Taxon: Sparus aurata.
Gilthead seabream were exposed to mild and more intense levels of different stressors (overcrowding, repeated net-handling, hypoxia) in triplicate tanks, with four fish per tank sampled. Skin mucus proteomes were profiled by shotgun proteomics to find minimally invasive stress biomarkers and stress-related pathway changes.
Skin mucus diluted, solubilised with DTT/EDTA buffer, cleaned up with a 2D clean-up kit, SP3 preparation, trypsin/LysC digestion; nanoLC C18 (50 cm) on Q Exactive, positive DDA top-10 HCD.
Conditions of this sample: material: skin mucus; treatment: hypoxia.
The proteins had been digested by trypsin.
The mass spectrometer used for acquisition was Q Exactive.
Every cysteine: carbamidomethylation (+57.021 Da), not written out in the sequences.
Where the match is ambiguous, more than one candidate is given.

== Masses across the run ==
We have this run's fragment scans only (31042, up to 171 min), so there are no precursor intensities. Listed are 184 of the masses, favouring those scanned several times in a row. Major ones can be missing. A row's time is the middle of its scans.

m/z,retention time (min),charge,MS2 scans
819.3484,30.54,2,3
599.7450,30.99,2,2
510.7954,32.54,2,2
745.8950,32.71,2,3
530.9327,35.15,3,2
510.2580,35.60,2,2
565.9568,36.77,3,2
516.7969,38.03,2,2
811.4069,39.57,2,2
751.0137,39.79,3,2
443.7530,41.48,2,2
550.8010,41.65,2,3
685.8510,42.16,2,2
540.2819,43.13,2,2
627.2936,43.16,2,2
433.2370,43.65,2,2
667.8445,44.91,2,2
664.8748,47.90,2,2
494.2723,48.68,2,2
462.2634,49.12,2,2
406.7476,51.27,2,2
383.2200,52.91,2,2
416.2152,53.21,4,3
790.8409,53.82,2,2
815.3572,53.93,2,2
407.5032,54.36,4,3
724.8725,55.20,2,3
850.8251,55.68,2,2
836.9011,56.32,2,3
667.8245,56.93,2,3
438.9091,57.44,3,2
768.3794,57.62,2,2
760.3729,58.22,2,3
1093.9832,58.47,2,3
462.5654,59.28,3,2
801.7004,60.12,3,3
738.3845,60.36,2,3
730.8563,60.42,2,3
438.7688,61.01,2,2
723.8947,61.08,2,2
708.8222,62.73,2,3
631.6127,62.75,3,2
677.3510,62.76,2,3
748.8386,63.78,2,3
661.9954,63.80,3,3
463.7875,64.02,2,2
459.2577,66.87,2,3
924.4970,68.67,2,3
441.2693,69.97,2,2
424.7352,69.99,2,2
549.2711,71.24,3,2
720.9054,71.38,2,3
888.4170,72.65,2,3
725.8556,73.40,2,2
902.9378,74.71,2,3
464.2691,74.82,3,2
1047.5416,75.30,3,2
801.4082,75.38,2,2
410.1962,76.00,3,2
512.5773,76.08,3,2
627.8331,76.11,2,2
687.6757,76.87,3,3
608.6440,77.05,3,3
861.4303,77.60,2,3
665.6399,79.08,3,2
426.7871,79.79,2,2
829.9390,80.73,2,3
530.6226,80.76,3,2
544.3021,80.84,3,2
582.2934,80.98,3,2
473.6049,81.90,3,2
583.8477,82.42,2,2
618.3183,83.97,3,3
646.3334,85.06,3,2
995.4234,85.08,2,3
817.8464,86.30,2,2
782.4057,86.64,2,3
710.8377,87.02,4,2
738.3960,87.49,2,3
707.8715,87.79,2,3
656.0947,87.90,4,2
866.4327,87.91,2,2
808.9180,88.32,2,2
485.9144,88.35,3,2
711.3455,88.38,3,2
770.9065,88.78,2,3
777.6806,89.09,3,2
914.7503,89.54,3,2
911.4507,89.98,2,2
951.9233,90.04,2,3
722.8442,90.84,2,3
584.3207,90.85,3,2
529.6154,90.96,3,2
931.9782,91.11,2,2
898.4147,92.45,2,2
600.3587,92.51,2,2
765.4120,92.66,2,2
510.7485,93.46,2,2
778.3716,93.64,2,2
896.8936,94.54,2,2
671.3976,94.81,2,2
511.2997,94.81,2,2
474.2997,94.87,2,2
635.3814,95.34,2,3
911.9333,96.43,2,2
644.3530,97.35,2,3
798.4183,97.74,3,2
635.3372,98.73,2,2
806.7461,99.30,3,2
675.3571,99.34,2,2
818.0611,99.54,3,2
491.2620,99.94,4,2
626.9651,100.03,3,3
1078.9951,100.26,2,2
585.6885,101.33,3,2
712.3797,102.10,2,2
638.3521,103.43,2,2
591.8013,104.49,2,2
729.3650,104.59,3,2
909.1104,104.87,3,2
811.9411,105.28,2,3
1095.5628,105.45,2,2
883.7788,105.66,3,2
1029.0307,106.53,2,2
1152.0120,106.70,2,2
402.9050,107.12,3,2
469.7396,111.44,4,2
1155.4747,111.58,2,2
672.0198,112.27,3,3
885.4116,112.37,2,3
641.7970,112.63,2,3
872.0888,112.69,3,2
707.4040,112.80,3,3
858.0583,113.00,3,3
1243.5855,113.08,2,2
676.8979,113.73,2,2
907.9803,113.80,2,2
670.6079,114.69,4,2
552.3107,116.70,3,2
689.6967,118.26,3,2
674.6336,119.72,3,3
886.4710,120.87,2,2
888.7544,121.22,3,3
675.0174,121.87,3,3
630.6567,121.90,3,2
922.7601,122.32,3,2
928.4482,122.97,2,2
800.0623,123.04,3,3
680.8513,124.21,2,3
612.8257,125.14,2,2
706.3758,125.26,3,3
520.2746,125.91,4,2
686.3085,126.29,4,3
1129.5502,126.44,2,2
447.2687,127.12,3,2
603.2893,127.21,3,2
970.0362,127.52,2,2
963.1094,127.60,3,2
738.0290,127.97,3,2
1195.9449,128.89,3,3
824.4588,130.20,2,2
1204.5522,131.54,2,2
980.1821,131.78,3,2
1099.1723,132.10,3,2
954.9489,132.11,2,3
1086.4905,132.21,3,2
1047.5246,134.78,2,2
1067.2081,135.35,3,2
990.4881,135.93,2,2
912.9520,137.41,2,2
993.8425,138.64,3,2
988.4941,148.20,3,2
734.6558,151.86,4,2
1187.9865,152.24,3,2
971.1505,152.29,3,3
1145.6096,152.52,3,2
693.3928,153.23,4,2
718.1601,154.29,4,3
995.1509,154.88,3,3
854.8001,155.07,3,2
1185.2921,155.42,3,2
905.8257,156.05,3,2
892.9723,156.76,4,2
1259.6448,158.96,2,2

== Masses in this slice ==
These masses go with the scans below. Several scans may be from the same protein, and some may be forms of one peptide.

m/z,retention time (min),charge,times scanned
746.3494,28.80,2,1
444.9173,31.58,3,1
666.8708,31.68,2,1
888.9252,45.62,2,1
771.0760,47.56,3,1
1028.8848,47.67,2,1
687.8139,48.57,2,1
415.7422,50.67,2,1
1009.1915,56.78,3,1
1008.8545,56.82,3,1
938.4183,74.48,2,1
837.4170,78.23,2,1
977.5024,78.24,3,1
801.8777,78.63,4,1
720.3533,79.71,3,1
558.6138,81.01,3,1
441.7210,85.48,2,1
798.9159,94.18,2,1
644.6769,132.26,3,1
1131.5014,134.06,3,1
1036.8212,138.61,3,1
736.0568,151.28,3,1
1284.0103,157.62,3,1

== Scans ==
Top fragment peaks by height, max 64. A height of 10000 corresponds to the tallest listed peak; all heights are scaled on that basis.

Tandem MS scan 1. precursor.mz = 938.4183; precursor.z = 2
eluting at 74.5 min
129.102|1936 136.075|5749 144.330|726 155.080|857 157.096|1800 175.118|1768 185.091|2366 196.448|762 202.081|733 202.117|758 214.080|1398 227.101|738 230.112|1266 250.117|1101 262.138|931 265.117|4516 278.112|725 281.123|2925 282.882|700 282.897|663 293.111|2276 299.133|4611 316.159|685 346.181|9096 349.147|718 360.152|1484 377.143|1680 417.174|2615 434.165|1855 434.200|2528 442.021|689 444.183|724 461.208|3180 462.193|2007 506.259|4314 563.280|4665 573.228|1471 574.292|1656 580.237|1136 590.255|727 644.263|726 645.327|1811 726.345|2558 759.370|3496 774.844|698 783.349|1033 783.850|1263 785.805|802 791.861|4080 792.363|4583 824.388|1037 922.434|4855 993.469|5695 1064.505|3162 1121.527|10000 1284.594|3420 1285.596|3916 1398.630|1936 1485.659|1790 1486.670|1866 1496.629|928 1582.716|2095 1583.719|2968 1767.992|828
Peptide: no peptide assigned
A peptide near this m/z would explain some peaks: YEPSNYGAAYNAIDGNR (2+), giving 175.118 -> y1, 293.111 -> b2, 346.181 -> y3, 461.208 -> y4, 574.292 -> y5, 645.327 -> y6, 759.370 -> y7, 922.434 -> y8, 993.469 -> y9, 1064.505 -> y10, 1121.527 -> y11, 1284.594 -> y12, 1582.716 -> y15

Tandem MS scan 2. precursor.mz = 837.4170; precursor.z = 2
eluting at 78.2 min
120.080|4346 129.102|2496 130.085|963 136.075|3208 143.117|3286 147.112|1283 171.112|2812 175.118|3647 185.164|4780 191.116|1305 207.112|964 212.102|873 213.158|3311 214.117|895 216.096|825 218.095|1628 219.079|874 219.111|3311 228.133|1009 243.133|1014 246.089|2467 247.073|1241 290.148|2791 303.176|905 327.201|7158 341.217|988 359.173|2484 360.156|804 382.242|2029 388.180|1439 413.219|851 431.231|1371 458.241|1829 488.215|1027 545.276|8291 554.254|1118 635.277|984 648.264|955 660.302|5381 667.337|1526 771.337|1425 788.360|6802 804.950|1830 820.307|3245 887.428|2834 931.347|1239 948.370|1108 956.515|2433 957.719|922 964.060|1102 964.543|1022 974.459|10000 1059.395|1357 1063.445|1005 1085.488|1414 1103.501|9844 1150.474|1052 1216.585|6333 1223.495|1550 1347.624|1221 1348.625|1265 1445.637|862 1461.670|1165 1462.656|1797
Peptide: LVNMLESVQDNQQR
Est. probability: 99%
Fragment annotation: 175.118 -> y1, 185.164 -> a2, 213.158 -> b2, 214.117 -> int VN, 218.095 -> int NM-CO, 228.133 -> int VQ, 243.133 -> int LE, 246.089 -> int NM, 303.176 -> y2, 327.201 -> b3, 359.173 -> int NML, 431.231 -> y3, 458.241 -> b4, 488.215 -> int NMLE, 545.276 -> y4, 660.302 -> y5, 771.337 -> y6-NH3, 788.360 -> y6, 887.428 -> y7, 974.459 -> y8, 1085.488 -> y9-H2O, 1103.501 -> y9, 1216.585 -> y10, 1347.624 -> y11, 1348.625 -> y11 iso1, 1461.670 -> y12
Likely also present: AVLGVQEEDGSFSAHTLSNDHSAQNDEEMAR (4+), giving 171.112 -> b2, 341.217 -> b4, 635.277 -> y5, 1063.445 -> y9, 1150.474 -> y10

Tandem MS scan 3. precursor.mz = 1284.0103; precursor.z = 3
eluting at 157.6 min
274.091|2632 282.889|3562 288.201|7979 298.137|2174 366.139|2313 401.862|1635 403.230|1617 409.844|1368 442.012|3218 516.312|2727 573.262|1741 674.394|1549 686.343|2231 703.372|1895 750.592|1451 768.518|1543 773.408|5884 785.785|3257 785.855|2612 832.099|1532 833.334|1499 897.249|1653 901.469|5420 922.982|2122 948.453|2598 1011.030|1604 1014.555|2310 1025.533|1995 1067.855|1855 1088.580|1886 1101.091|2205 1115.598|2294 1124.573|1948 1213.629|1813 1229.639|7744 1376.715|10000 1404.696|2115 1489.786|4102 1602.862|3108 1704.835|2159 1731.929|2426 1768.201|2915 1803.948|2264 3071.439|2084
Peptide: FGAPEALFQPHLINVEGAGVAELLFNTIQAADIDLR
Est. probability: 90%
Fragment annotation: 288.201 -> y2, 298.137 -> int APE, 403.230 -> y3, 516.312 -> y4, 573.262 -> b6, 674.394 -> int PHLINV, 686.343 -> b7, 773.408 -> y7, 901.469 -> y8, 1014.555 -> y9, 1115.598 -> y10, 1124.573 -> b22²⁺, 1229.639 -> y11, 1376.715 -> y12, 1404.696 -> b13-NH3, 1489.786 -> y13, 1602.862 -> y14, 1731.929 -> y15

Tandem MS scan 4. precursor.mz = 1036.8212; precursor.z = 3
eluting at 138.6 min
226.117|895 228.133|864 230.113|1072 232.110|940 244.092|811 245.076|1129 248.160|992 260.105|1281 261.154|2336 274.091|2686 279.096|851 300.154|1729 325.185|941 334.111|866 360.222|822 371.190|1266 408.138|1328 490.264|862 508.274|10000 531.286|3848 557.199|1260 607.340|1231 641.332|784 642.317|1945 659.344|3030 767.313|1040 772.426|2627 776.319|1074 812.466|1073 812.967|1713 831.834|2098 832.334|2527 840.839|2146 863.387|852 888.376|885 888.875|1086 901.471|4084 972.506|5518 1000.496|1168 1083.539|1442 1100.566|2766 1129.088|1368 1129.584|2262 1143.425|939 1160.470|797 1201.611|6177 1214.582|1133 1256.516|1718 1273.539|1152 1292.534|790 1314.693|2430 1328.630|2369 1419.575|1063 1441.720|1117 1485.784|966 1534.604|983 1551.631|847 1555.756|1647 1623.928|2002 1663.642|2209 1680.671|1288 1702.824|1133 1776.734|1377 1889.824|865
Peptide: QMENADAERDIYDELLTQAEIQGNVNK isolated at M+1
Est. probability: 90%
Fragment annotation: 230.113 -> int TQ, 232.110 -> a2, 244.092 -> int EN, 245.076 -> int DE, 260.105 -> b2, 261.154 -> y2, 279.096 -> int YD, 360.222 -> y3, 371.190 -> int EIQ, 408.138 -> int YDE, 531.286 -> y5, 557.199 -> b5-NH3, 642.317 -> y6-NH3, 659.344 -> y6, 767.313 -> b13-H2O²⁺, 772.426 -> y7, 776.319 -> b13²⁺, 831.834 -> b14-H2O²⁺, 832.334 -> b14-NH3²⁺, 840.839 -> b14²⁺, 888.376 -> b15-H2O²⁺, 888.875 -> b15-NH3²⁺, 901.471 -> y8, 972.506 -> y9, 1083.539 -> y10-NH3, 1100.566 -> y10, 1143.425 -> b10-NH3, 1201.611 -> y11, 1256.516 -> b11-NH3, 1273.539 -> b11, 1314.693 -> y12, 1419.575 -> b12-NH3, 1534.604 -> b13-NH3, 1551.631 -> b13, 1663.642 -> b14-NH3, 1680.671 -> b14, 1776.734 -> b15-NH3, 1889.824 -> b16-NH3

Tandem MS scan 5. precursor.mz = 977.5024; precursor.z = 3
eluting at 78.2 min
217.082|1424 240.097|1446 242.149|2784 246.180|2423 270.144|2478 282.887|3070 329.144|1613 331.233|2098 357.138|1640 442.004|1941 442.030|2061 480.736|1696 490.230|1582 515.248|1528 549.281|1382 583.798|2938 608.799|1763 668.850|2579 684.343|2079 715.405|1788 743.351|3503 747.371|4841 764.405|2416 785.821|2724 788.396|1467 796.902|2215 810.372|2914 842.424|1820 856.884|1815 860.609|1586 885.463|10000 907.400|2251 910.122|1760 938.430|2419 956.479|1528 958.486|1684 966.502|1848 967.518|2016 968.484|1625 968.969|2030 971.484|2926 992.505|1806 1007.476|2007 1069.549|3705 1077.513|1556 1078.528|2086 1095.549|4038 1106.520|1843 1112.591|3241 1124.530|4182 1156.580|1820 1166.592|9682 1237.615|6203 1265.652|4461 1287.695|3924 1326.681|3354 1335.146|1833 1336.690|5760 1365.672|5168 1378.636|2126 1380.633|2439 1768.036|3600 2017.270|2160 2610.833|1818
Peptide: LSSAQADHQSVLQQVAVAENHQQQALK isolated at M+2
Est. probability: 99%
Fragment annotation: 242.149 -> int LQ, 270.144 -> b3-H2O, 331.233 -> y3, 583.798 -> y10²⁺, 668.850 -> y12²⁺, 715.405 -> y6, 747.371 -> b14²⁺, 788.396 -> b15-NH3²⁺, 796.902 -> b15²⁺, 810.372 -> b8, 910.122 -> y25³⁺, 938.430 -> b9, 966.502 -> y8, 1078.528 -> y9-NH3, 1095.549 -> y9, 1106.520 -> b11-H2O, 1124.530 -> b11, 1166.592 -> y10, 1237.615 -> b12, 1265.652 -> y11, 1335.146 -> b25²⁺, 1336.690 -> y12, 1365.672 -> b13

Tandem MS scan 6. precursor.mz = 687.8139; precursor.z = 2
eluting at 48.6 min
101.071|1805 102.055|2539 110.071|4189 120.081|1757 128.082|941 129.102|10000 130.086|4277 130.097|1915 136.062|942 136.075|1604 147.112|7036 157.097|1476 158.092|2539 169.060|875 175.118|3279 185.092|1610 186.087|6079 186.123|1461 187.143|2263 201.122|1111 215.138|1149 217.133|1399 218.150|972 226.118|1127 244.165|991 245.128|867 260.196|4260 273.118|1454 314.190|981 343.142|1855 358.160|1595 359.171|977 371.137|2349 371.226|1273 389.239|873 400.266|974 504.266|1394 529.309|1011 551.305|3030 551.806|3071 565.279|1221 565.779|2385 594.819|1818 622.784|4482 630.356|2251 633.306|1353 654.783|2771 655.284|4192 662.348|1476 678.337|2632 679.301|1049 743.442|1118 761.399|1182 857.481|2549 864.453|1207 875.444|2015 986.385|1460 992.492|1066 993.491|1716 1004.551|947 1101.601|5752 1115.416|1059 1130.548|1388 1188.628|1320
Peptide: CN(-nh3)LENKEDELK
Est. probability: 70%
Other candidates: none of these (30%)
Fragment annotation: 102.055 -> imm E, 129.102 -> y1-H2O, 130.086 -> y1-NH3, 147.112 -> y1, 260.196 -> y2, 343.142 -> a3, 358.160 -> int DEL, 371.137 -> b3, 371.226 -> y3-H2O, 389.239 -> y3, 504.266 -> y4, 633.306 -> y5, 679.301 -> precursor-NH3²⁺, 761.399 -> y6, 875.444 -> y7, 986.385 -> b8

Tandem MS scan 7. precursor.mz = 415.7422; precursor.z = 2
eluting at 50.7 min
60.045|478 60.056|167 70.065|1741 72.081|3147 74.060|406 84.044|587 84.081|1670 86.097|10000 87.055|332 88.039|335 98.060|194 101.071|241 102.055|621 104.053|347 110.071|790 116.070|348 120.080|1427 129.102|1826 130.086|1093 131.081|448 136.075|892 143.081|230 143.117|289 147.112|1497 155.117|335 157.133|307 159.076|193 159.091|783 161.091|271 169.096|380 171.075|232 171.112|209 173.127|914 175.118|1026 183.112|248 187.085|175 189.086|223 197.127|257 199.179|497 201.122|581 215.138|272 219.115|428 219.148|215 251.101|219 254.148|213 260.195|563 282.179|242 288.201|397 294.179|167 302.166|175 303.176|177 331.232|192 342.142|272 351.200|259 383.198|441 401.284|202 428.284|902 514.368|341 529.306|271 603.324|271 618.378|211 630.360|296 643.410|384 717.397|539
Peptide: LSAMPALK
Est. probability: 99%
Fragment annotation: 60.045 -> imm S, 70.065 -> imm P, 84.081 -> imm K-NH3, 86.097 -> imm L/I, 104.053 -> imm M, 129.102 -> y1-H2O, 130.086 -> y1-NH3, 131.081 -> int SA-CO, 147.112 -> y1, 159.076 -> int SA, 169.096 -> int PA, 173.127 -> a2, 183.112 -> b2-H2O, 201.122 -> b2, 254.148 -> b3-H2O, 260.195 -> y2, 282.179 -> int PAL, 331.232 -> y3, 428.284 -> y4, 630.360 -> y6, 717.397 -> y7

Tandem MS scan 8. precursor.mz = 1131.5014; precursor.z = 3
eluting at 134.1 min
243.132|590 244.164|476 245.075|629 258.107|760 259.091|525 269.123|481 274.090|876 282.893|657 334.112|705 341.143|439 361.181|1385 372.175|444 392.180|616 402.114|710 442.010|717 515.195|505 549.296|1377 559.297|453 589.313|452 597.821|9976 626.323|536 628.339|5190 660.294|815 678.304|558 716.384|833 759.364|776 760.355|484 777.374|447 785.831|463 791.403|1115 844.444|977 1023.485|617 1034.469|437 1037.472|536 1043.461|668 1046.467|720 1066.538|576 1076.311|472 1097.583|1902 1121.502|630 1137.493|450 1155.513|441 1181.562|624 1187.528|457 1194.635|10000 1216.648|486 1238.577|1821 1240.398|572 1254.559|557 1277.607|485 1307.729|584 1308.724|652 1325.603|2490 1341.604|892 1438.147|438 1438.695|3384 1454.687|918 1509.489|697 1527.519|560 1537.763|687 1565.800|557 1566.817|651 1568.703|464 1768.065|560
Peptide: QETCDNDDDFTEGWIEELPPGVQGCVRPK isolated at M+1
Est. probability: 90%
Fragment annotation: 243.132 -> int IE, 244.164 -> y2, 258.107 -> b2, 259.091 -> int EE, 341.143 -> b3-H2O, 372.175 -> int IEE, 549.296 -> y10²⁺, 589.313 -> y11-NH3²⁺, 597.821 -> y11²⁺, 716.384 -> y6, 844.444 -> y7, 1076.311 -> b9-NH3, 1097.583 -> y10, 1194.635 -> y11, 1240.398 -> b10, 1307.729 -> y12, 1308.724 -> y12 iso1, 1509.489 -> b13-H2O, 1527.519 -> b13, 1565.800 -> y14

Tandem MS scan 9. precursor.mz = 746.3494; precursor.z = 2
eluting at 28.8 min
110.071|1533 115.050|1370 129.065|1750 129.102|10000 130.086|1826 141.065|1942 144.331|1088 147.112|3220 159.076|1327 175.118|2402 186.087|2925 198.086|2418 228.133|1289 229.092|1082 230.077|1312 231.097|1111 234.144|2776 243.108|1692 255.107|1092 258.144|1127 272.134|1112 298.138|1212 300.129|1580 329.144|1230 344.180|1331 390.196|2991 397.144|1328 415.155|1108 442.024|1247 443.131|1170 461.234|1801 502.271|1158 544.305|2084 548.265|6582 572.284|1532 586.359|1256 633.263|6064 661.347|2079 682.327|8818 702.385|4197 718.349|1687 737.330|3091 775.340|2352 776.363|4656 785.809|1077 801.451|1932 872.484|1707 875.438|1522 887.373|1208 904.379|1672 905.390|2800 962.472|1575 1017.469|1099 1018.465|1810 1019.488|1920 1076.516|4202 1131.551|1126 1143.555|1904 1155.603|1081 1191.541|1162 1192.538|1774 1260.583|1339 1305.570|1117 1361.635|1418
Peptide: QGNCCAVTVVNNR
Est. probability: 90%
Fragment annotation: 175.118 -> y1, 186.087 -> b2, 272.134 -> a3, 300.129 -> b3, 443.131 -> b4-NH3, 502.271 -> y4, 702.385 -> y6, 737.330 -> precursor-H2O²⁺, 801.451 -> y7, 872.484 -> y8, 1192.538 -> y10

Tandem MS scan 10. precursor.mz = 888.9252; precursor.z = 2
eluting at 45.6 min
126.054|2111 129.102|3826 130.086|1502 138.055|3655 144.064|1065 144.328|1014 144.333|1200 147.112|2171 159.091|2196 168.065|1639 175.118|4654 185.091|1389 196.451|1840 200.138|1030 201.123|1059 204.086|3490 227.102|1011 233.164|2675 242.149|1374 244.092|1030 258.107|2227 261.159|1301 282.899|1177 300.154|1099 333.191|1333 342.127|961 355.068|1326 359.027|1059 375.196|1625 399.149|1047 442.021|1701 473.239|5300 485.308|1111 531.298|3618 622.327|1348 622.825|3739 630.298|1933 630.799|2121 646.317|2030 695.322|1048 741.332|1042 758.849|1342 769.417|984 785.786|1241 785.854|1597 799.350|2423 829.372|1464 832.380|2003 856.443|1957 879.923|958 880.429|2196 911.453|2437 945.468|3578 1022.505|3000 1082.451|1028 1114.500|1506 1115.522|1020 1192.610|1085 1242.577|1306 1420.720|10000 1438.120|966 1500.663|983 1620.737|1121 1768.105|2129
Peptide: FLQEQADVAEDRAER
Est. probability: 99%
Fragment annotation: 175.118 -> y1, 233.164 -> a2, 261.159 -> b2, 300.154 -> int VAE, 375.196 -> y3, 473.239 -> y8²⁺, 531.298 -> y4, 630.298 -> y11²⁺, 630.799 -> y11²⁺ iso1, 646.317 -> b5, 758.849 -> y13²⁺, 829.372 -> y7-NH3, 832.380 -> b7, 879.923 -> precursor-H2O²⁺, 945.468 -> y8, 1114.500 -> b10-NH3, 1242.577 -> y11-NH3

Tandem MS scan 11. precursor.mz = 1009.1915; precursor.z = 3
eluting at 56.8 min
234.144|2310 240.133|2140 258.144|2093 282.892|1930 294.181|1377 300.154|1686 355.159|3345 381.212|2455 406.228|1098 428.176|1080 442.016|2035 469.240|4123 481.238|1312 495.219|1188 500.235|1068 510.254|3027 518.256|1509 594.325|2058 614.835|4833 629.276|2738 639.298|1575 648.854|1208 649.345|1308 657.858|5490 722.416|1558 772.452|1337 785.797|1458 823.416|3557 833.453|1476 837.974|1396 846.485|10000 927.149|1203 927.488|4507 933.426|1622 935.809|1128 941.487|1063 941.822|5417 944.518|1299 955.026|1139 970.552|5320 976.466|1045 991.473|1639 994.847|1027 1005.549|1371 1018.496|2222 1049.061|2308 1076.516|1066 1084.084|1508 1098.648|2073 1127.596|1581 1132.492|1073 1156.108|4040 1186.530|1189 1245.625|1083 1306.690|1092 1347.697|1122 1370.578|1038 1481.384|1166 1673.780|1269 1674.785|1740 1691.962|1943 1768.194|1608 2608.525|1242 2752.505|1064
Peptide: TTPAADRGSASTSEPPTANIKPTPVVATASK isolated at M+2
Est. probability: 90%
Fragment annotation: 234.144 -> y2, 240.133 -> int PAA, 300.154 -> b3, 355.159 -> int PAAD, 406.228 -> y4, 481.238 -> int PPTAN, 594.325 -> int PPTANI, 772.452 -> y8, 837.974 -> y17-NH3²⁺, 846.485 -> y17²⁺, 970.552 -> y10, 1018.496 -> b21-H2O²⁺, 1084.084 -> y22²⁺, 1098.648 -> y11, 1127.596 -> y23²⁺, 1156.108 -> y24²⁺, 1186.530 -> b13-NH3, 1691.962 -> y17

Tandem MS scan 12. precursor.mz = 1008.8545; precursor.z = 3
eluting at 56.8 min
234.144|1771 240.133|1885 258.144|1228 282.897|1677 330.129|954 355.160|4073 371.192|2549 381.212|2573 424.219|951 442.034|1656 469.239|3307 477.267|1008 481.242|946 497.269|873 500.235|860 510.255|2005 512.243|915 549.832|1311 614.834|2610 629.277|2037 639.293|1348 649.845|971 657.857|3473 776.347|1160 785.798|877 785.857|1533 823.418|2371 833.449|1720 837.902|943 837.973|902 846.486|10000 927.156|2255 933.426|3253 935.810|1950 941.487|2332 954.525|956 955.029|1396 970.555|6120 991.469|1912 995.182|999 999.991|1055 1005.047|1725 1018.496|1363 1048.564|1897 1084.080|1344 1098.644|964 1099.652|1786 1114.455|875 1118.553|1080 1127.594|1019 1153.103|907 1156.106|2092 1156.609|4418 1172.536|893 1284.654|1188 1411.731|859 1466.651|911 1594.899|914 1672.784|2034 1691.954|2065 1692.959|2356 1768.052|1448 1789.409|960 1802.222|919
Peptide: TTPAADRGSASTSEPPTANIKPTPVVATASK isolated at M+1
Est. probability: 90%
Fragment annotation: 234.144 -> y2, 240.133 -> int PAA, 355.160 -> int PAAD, 371.192 -> b4, 424.219 -> b5-H2O, 477.267 -> y5, 481.242 -> int PPTAN, 497.269 -> int PTANI, 549.832 -> y11²⁺, 837.973 -> y17-NH3²⁺, 846.486 -> y17²⁺, 954.525 -> y19²⁺, 955.029 -> y19²⁺ iso1, 970.555 -> y10, 1005.047 -> y20²⁺, 1018.496 -> b21-H2O²⁺, 1048.564 -> y21²⁺, 1084.080 -> y22²⁺, 1098.644 -> y11, 1099.652 -> y11 iso1, 1127.594 -> y23²⁺, 1156.106 -> y24²⁺, 1156.609 -> y24²⁺ iso1, 1594.899 -> y16, 1691.954 -> y17, 1692.959 -> y17 iso1

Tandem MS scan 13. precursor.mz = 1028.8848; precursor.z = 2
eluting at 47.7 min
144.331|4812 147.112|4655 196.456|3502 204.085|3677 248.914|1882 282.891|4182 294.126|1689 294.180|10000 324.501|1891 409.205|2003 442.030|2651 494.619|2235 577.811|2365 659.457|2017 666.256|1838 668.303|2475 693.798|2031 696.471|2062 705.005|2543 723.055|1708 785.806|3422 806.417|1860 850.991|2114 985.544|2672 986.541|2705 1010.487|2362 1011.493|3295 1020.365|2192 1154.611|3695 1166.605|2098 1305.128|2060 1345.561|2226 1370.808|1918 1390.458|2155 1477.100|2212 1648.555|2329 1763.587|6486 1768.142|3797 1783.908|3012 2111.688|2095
Peptide: (pyro)-QNDCGDNSDERDCVDFK
Est. probability: 90%
Fragment annotation: 147.112 -> y1, 294.180 -> y2, 409.205 -> y3, 668.303 -> y5, 1020.365 -> precursor-NH3²⁺, 1648.555 -> b14, 1763.587 -> b15

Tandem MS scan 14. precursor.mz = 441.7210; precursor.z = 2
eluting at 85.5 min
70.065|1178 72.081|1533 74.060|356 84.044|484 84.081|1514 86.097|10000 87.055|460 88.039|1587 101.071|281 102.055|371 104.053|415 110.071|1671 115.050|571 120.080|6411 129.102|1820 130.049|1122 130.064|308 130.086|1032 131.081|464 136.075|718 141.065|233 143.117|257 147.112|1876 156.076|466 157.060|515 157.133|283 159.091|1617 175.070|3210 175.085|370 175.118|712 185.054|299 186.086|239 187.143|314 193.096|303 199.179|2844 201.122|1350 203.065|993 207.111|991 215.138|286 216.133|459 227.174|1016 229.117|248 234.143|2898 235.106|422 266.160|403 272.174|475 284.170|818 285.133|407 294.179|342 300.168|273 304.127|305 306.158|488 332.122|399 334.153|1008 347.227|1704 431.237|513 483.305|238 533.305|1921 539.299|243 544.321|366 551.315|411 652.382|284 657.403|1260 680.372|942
Peptide: DSFWLSK
Est. probability: 99%
Fragment annotation: 84.081 -> imm K-NH3, 86.097 -> imm L/I, 88.039 -> a1, 120.080 -> imm F, 129.102 -> y1-H2O, 130.086 -> y1-NH3, 147.112 -> y1, 159.091 -> imm W, 175.070 -> a2, 185.054 -> b2-H2O, 201.122 -> int LS, 203.065 -> b2, 207.111 -> int SF-CO, 216.133 -> y2-H2O, 234.143 -> y2, 235.106 -> int SF, 272.174 -> int WL-CO, 300.168 -> int WL, 306.158 -> int FW-CO, 332.122 -> b3-H2O, 334.153 -> int FW, 347.227 -> y3, 533.305 -> y4, 680.372 -> y5

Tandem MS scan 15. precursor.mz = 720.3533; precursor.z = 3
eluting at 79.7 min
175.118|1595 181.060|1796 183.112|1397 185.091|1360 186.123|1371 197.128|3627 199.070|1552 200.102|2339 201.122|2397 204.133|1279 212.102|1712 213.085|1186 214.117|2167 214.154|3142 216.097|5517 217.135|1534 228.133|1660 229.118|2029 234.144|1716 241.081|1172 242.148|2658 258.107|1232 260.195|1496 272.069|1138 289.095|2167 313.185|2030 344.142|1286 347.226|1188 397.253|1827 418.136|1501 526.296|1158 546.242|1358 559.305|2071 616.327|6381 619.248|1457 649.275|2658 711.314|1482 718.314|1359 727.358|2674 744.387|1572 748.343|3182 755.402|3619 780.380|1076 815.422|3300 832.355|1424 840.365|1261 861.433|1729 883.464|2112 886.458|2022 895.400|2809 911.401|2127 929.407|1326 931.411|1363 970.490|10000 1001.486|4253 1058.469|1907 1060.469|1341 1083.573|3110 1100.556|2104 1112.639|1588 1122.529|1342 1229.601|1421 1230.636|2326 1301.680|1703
Peptide: QLAQCQEAFLSQTQEHLK
Est. probability: 99%
Fragment annotation: 214.154 -> a2, 242.148 -> b2, 260.195 -> y2, 313.185 -> b3, 397.253 -> y3, 418.136 -> int CQE, 526.296 -> y4, 711.314 -> b6-H2O, 755.402 -> y6, 840.365 -> b7-H2O, 883.464 -> y7, 911.401 -> b8-H2O, 929.407 -> b8, 970.490 -> y8, 1058.469 -> b9-H2O, 1083.573 -> y9, 1230.636 -> y10, 1301.680 -> y11

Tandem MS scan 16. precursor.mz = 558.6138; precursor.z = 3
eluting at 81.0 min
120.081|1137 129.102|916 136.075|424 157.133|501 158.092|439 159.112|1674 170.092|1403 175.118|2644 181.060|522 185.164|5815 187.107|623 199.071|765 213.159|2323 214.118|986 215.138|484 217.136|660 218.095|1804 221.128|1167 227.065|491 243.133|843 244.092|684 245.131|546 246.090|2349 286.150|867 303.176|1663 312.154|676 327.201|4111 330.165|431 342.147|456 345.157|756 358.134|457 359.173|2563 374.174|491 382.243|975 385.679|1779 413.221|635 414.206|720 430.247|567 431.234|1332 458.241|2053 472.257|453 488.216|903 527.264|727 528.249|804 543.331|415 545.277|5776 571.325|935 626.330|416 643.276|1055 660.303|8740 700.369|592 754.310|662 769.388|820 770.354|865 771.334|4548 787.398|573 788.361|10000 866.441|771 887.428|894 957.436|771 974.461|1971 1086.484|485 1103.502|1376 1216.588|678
Same neutral mass as scan 2, in a different charge state, but 3 min later. The peaks in common include scan 2's y3, y4, y5, y6, y7, y8, y9 and y10.
Peptide: LVNMLESVQDNQQR
Est. probability: 99%
Fragment annotation: 158.092 -> y1-NH3, 159.112 -> int SV-CO, 175.118 -> y1, 185.164 -> a2, 187.107 -> int SV, 213.159 -> b2, 214.118 -> int VN, 215.138 -> int LE-CO, 217.136 -> int ML-CO, 218.095 -> int NM-CO, 243.133 -> int LE, 244.092 -> int QD, 245.131 -> int ML, 246.090 -> int NM, 286.150 -> y2-NH3, 303.176 -> y2, 312.154 -> int LES-H2O, 327.201 -> b3, 330.165 -> int LES, 345.157 -> int VNM, 358.134 -> int QDN, 359.173 -> int NML, 374.174 -> int MLE, 385.679 -> y6-H2O²⁺, 413.221 -> y3-H2O, 414.206 -> y3-NH3, 430.247 -> a4, 431.234 -> y3, 458.241 -> b4, 488.216 -> int NMLE, 527.264 -> y4-H2O, 528.249 -> y4-NH3, 543.331 -> a5, 545.277 -> y4, 571.325 -> b5, 643.276 -> y5-NH3, 660.303 -> y5, 700.369 -> b6, 769.388 -> b7-H2O, 770.354 -> y6-H2O, 771.334 -> y6-NH3, 787.398 -> b7, 788.361 -> y6, 887.428 -> y7, 957.436 -> y8-NH3, 974.461 -> y8, 1086.484 -> y9-NH3, 1103.502 -> y9, 1216.588 -> y10

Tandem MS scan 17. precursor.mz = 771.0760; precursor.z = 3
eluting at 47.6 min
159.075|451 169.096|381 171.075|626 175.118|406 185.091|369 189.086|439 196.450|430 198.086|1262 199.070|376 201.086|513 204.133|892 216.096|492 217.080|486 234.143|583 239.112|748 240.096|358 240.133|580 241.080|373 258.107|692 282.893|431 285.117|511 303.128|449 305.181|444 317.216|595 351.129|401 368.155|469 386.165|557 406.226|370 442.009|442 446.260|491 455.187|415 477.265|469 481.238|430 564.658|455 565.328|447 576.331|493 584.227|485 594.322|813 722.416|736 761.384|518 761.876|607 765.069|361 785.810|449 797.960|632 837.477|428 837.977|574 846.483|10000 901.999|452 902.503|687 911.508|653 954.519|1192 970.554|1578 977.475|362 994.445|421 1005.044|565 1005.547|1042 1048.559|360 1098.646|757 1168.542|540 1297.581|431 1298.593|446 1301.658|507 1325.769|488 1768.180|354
Peptide: GSASTSEPPTANIKPTPVVATASK
Est. probability: 99%
Fragment annotation: 159.075 -> int SA, 171.075 -> int ST-H2O, 189.086 -> int ST, 198.086 -> b3-H2O, 199.070 -> int SE-H2O, 216.096 -> b3, 217.080 -> int SE, 234.143 -> y2, 285.117 -> b4-H2O, 303.128 -> b4, 305.181 -> y3, 386.165 -> b5-H2O, 406.226 -> y4, 477.265 -> y5, 481.238 -> int PPTAN, 565.328 -> int PTPVVA, 576.331 -> y6, 594.322 -> int PPTANI, 761.384 -> b16-H2O²⁺, 761.876 -> b16-NH3²⁺, 765.069 -> precursor-H2O³⁺, 797.960 -> y16²⁺, 837.477 -> y17-H2O²⁺, 837.977 -> y17-NH3²⁺, 846.483 -> y17²⁺, 901.999 -> y18-H2O²⁺, 902.503 -> y18-H2O²⁺ iso1, 954.519 -> y19²⁺, 970.554 -> y10, 1005.044 -> y20²⁺, 1005.547 -> y20²⁺ iso1, 1048.559 -> y21²⁺, 1098.646 -> y11, 1325.769 -> y13

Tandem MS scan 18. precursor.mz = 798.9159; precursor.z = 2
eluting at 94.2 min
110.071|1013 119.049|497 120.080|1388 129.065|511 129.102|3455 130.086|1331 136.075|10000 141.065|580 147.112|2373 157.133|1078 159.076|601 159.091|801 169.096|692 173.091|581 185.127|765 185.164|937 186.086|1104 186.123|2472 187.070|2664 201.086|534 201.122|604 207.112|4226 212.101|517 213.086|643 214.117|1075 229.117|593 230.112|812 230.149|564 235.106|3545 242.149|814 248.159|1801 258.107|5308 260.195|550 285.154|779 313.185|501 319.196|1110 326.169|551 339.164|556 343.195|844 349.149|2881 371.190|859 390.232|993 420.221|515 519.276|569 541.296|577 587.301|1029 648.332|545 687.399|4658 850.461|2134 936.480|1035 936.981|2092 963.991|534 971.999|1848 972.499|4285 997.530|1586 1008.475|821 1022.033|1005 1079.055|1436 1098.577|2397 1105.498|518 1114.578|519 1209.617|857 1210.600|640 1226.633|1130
Peptide: GEALQTFYPTGTALK
Est. probability: 99%
Fragment annotation: 120.080 -> imm F, 129.102 -> y1-H2O, 130.086 -> y1-NH3, 136.075 -> imm Y, 147.112 -> y1, 157.133 -> int AL-CO, 159.076 -> a2, 173.091 -> int TA, 185.127 -> int AL, 187.070 -> b2, 201.086 -> int EA, 230.112 -> a3, 242.149 -> int LQ, 258.107 -> b3, 260.195 -> y2, 313.185 -> int ALQ, 343.195 -> a4, 371.190 -> b4, 541.296 -> int PTGTAL, 687.399 -> y7, 850.461 -> y8, 997.530 -> y9, 1098.577 -> y10, 1209.617 -> y11-NH3, 1226.633 -> y11

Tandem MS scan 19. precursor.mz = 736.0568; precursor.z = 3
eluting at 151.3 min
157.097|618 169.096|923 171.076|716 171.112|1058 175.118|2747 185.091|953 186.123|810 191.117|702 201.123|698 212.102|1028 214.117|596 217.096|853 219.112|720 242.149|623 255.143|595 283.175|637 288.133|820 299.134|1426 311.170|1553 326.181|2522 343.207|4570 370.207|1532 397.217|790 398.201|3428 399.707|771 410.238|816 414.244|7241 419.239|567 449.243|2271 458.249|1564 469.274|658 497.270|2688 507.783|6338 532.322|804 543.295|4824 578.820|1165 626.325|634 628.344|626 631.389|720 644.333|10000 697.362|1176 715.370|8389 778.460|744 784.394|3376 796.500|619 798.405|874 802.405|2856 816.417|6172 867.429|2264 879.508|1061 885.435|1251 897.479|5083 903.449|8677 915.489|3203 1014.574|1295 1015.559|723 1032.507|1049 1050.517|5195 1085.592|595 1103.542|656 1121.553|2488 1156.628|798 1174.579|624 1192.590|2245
Peptide: SPNVVFASIVAAFSTATEAPAR
Est. probability: 99%
Fragment annotation: 157.097 -> a2, 169.096 -> int AP, 171.112 -> int VA, 175.118 -> y1, 185.091 -> b2, 186.123 -> int NV-CO, 191.117 -> int FA-CO, 201.123 -> int SI, 212.102 -> int PN, 214.117 -> int NV, 219.112 -> int FA, 242.149 -> int VAA, 299.134 -> b3, 311.170 -> int PNV, 326.181 -> y3-NH3, 343.207 -> y3, 370.207 -> a4, 397.217 -> y4-NH3, 398.201 -> b4, 399.707 -> y8-H2O²⁺, 410.238 -> int PNVV, 414.244 -> y4, 469.274 -> a5, 497.270 -> b5, 626.325 -> b6-H2O, 628.344 -> int PNVVFA, 644.333 -> b6, 697.362 -> b7-H2O, 715.370 -> b7, 784.394 -> b8-H2O, 798.405 -> y8-H2O, 802.405 -> b8, 816.417 -> y8, 885.435 -> y9-H2O, 897.479 -> b9-H2O, 903.449 -> y9, 915.489 -> b9, 1032.507 -> y10-H2O, 1050.517 -> y10, 1085.592 -> b11, 1103.542 -> y11-H2O, 1121.553 -> y11, 1156.628 -> b12, 1174.579 -> y12-H2O, 1192.590 -> y12

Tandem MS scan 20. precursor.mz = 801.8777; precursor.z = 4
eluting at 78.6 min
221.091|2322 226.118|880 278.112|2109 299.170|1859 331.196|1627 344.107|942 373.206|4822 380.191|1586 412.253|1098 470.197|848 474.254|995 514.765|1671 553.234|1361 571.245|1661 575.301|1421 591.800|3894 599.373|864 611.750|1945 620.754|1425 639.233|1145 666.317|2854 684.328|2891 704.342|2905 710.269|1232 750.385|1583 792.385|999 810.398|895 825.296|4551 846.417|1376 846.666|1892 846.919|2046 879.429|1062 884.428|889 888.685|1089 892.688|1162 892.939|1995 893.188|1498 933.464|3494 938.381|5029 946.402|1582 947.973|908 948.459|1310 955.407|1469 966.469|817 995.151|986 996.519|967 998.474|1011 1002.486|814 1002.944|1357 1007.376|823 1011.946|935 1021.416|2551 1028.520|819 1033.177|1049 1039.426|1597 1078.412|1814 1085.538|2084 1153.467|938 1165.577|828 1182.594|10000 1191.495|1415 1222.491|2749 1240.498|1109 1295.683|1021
Peptide: (ac)-ADDASHADLTNSVSGSTHTIPGPQVETTPEK
Est. probability: 99%
Fragment annotation: 226.118 -> int PQ, 344.107 -> b3, 373.206 -> y3, 380.191 -> int PGPQ, 474.254 -> y4, 514.765 -> y9²⁺, 575.301 -> y5, 591.800 -> y11²⁺, 611.750 -> b12-H2O²⁺, 620.754 -> b12²⁺, 639.233 -> b6, 704.342 -> y6, 710.269 -> b7, 825.296 -> b8, 933.464 -> y18²⁺, 938.381 -> b9, 946.402 -> b19-H2O²⁺, 955.407 -> b19²⁺, 1002.944 -> b20-H2O²⁺, 1011.946 -> b20²⁺, 1021.416 -> b10-H2O, 1028.520 -> y9, 1039.426 -> b10, 1085.538 -> y10, 1153.467 -> b11, 1165.577 -> y11-NH3, 1182.594 -> y11, 1222.491 -> b12-H2O, 1240.498 -> b12, 1295.683 -> y12

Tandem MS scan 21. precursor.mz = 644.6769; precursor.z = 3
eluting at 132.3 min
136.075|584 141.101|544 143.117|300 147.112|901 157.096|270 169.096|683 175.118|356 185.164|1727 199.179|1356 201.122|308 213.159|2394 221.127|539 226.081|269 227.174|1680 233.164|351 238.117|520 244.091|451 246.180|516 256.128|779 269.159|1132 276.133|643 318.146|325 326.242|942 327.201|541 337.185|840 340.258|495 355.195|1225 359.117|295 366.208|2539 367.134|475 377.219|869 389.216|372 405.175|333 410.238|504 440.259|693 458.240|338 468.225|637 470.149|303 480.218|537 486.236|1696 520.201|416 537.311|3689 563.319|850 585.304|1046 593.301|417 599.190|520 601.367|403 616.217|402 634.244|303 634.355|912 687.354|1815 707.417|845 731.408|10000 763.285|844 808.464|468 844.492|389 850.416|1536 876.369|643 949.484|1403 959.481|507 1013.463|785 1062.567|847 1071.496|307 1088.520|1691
Peptide: VLIFQEDNEIPASVMVK
Est. probability: 99%
Fragment annotation: 141.101 -> int PA-CO, 147.112 -> y1, 169.096 -> int PA, 185.164 -> a2, 199.179 -> int LI-CO, 213.159 -> b2, 226.081 -> int NE-H2O, 227.174 -> int LI, 238.117 -> int PAS-H2O, 244.091 -> int NE, 246.180 -> y2, 256.128 -> int PAS, 276.133 -> int FQ, 318.146 -> int SVM, 326.242 -> b3, 355.195 -> int PASV, 359.117 -> int EDN, 366.208 -> y7²⁺, 377.219 -> y3, 389.216 -> int IFQ, 405.175 -> int FQE, 486.236 -> int PASVM, 520.201 -> int FQED, 563.319 -> y5, 585.304 -> int PASVMV, 601.367 -> b5, 634.355 -> y6, 731.408 -> y7, 844.492 -> y8, 959.481 -> b8, 1071.496 -> b9-NH3, 1088.520 -> b9
Likely also present: DNHLLGTFDLTGIPPAPR (3+), giving 175.118 -> y1, 367.134 -> b3, 440.259 -> y4, 480.218 -> b4, 537.311 -> y5, 593.301 -> b5, 707.417 -> y7, 808.464 -> y8, 1013.463 -> b9

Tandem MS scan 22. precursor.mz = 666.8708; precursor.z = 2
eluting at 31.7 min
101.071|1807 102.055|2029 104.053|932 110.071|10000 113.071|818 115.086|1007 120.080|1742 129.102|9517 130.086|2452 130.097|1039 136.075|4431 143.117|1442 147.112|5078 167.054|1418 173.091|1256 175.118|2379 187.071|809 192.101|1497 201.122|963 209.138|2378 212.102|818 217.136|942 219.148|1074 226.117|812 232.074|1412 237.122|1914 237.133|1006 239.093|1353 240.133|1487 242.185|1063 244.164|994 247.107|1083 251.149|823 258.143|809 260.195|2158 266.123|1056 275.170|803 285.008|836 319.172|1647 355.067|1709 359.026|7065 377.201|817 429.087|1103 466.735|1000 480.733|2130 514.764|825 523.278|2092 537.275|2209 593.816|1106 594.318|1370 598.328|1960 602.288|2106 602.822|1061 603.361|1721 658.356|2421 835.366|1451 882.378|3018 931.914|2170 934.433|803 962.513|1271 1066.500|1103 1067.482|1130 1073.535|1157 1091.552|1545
Peptide: KLESNHNHLLK
Est. probability: 99%
Fragment annotation: 102.055 -> imm E, 110.071 -> imm H, 129.102 -> y1-H2O, 130.086 -> y1-NH3, 147.112 -> y1, 242.185 -> b2, 260.195 -> y2, 480.733 -> b8²⁺, 537.275 -> b9²⁺, 593.816 -> b10²⁺, 594.318 -> b10²⁺ iso1, 602.822 -> y10²⁺, 658.356 -> precursor-NH3²⁺, 962.513 -> y8, 1073.535 -> b9, 1091.552 -> y9

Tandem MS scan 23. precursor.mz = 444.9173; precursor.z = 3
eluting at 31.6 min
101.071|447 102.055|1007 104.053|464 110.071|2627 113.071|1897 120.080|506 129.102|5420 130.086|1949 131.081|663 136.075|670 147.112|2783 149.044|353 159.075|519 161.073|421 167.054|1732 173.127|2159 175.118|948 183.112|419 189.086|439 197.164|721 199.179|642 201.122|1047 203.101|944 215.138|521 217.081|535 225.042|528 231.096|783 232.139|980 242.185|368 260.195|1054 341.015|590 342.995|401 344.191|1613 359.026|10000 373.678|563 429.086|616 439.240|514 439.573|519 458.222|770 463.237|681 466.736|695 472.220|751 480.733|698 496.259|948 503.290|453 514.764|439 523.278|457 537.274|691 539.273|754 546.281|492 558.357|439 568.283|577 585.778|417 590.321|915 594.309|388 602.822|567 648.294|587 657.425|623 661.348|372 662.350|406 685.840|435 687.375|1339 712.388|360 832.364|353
Same neutral mass as scan 22, at another charge and at about the same time. The peaks in common include that scan's b2, b8²⁺, b9²⁺, y1, y2 and y10²⁺.
Peptide: KLESNHNHLLK
Est. probability: 99%
Fragment annotation: 102.055 -> imm E, 110.071 -> imm H, 129.102 -> y1-H2O, 130.086 -> y1-NH3, 147.112 -> y1, 242.185 -> b2, 260.195 -> y2, 439.240 -> precursor-NH3³⁺, 439.573 -> precursor-NH3³⁺ iso1, 472.220 -> b8-NH3²⁺, 480.733 -> b8²⁺, 537.274 -> b9²⁺, 546.281 -> y9²⁺, 594.309 -> y10-NH3²⁺, 602.822 -> y10²⁺

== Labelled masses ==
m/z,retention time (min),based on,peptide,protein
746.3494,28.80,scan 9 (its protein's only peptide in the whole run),QGNCCAVTVVNNR,EIF2D (rests on one peptide)
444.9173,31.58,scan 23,KLESNHNHLLK,CAVIN2
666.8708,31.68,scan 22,KLESNHNHLLK,CAVIN2
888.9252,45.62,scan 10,FLQEQADVAEDRAER,TPM1
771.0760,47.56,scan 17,GSASTSEPPTANIKPTPVVATASK,TPR
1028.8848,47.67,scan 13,(pyro)-QNDCGDNSDERDCVDFK,"Complement component 6, duplicate 2 (A0A671WTN8)"
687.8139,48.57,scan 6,CN(-nh3)LENKEDELK (uncertain),"TPR, if the peptide is right"
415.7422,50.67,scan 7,LSAMPALK,LRRC20
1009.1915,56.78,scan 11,TTPAADRGSASTSEPPTANIKPTPVVATASK isolated at M+2,TPR
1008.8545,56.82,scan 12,TTPAADRGSASTSEPPTANIKPTPVVATASK isolated at M+1,TPR
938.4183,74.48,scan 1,not assigned,-
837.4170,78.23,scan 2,LVNMLESVQDNQQR,CAVIN2
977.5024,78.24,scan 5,LSSAQADHQSVLQQVAVAENHQQQALK isolated at M+2,TPR
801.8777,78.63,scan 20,(ac)-ADDASHADLTNSVSGSTHTIPGPQVETTPEK,CAVIN2
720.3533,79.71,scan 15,QLAQCQEAFLSQTQEHLK,TPR
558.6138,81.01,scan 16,LVNMLESVQDNQQR,CAVIN2
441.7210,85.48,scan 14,DSFWLSK,Zgc:101810 (A0A671VKG1)
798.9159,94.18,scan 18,GEALQTFYPTGTALK,APAF1
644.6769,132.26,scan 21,VLIFQEDNEIPASVMVK,CAVIN2
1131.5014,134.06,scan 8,QETCDNDDDFTEGWIEELPPGVQGCVRPK isolated at M+1,"Complement component 6, duplicate 2 (A0A671WTN8)"
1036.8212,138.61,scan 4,QMENADAERDIYDELLTQAEIQGNVNK isolated at M+1,IQGAP1
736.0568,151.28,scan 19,SPNVVFASIVAAFSTATEAPAR,AK2
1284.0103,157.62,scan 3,FGAPEALFQPHLINVEGAGVAELLFNTIQAADIDLR,Zgc:101810 (A0A671VKG1)

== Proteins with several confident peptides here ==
- Scans 2, 16, 20, 21, 22 and 23: 4 peptides of Caveolae associated protein 2a (CAVIN2, A0A671W2Q9). These scans cover residues 2-32, 90-103, 166-176 and 182-198 of its 503 residues.
- Scans 3 and 14: 2 peptides of Zgc:101810 (zgc:101810, A0A671VKG1). These scans cover residues 259-294 and 371-377 of its 396 residues.
- Scans 5, 11, 12, 15 and 17: 4 peptides of Nucleoprotein TPR (TPR, A0A671WEL1). These scans cover residues 98-115, 1054-1080 and 1654-1684 of its 2144 residues. Scan 6 may belong here too.
- Scans 8 and 13: 2 peptides of Complement component 6, duplicate 2 (LOC115592262, A0A671WTN8). These scans cover residues 234-250 and 696-724 of its 1012 residues.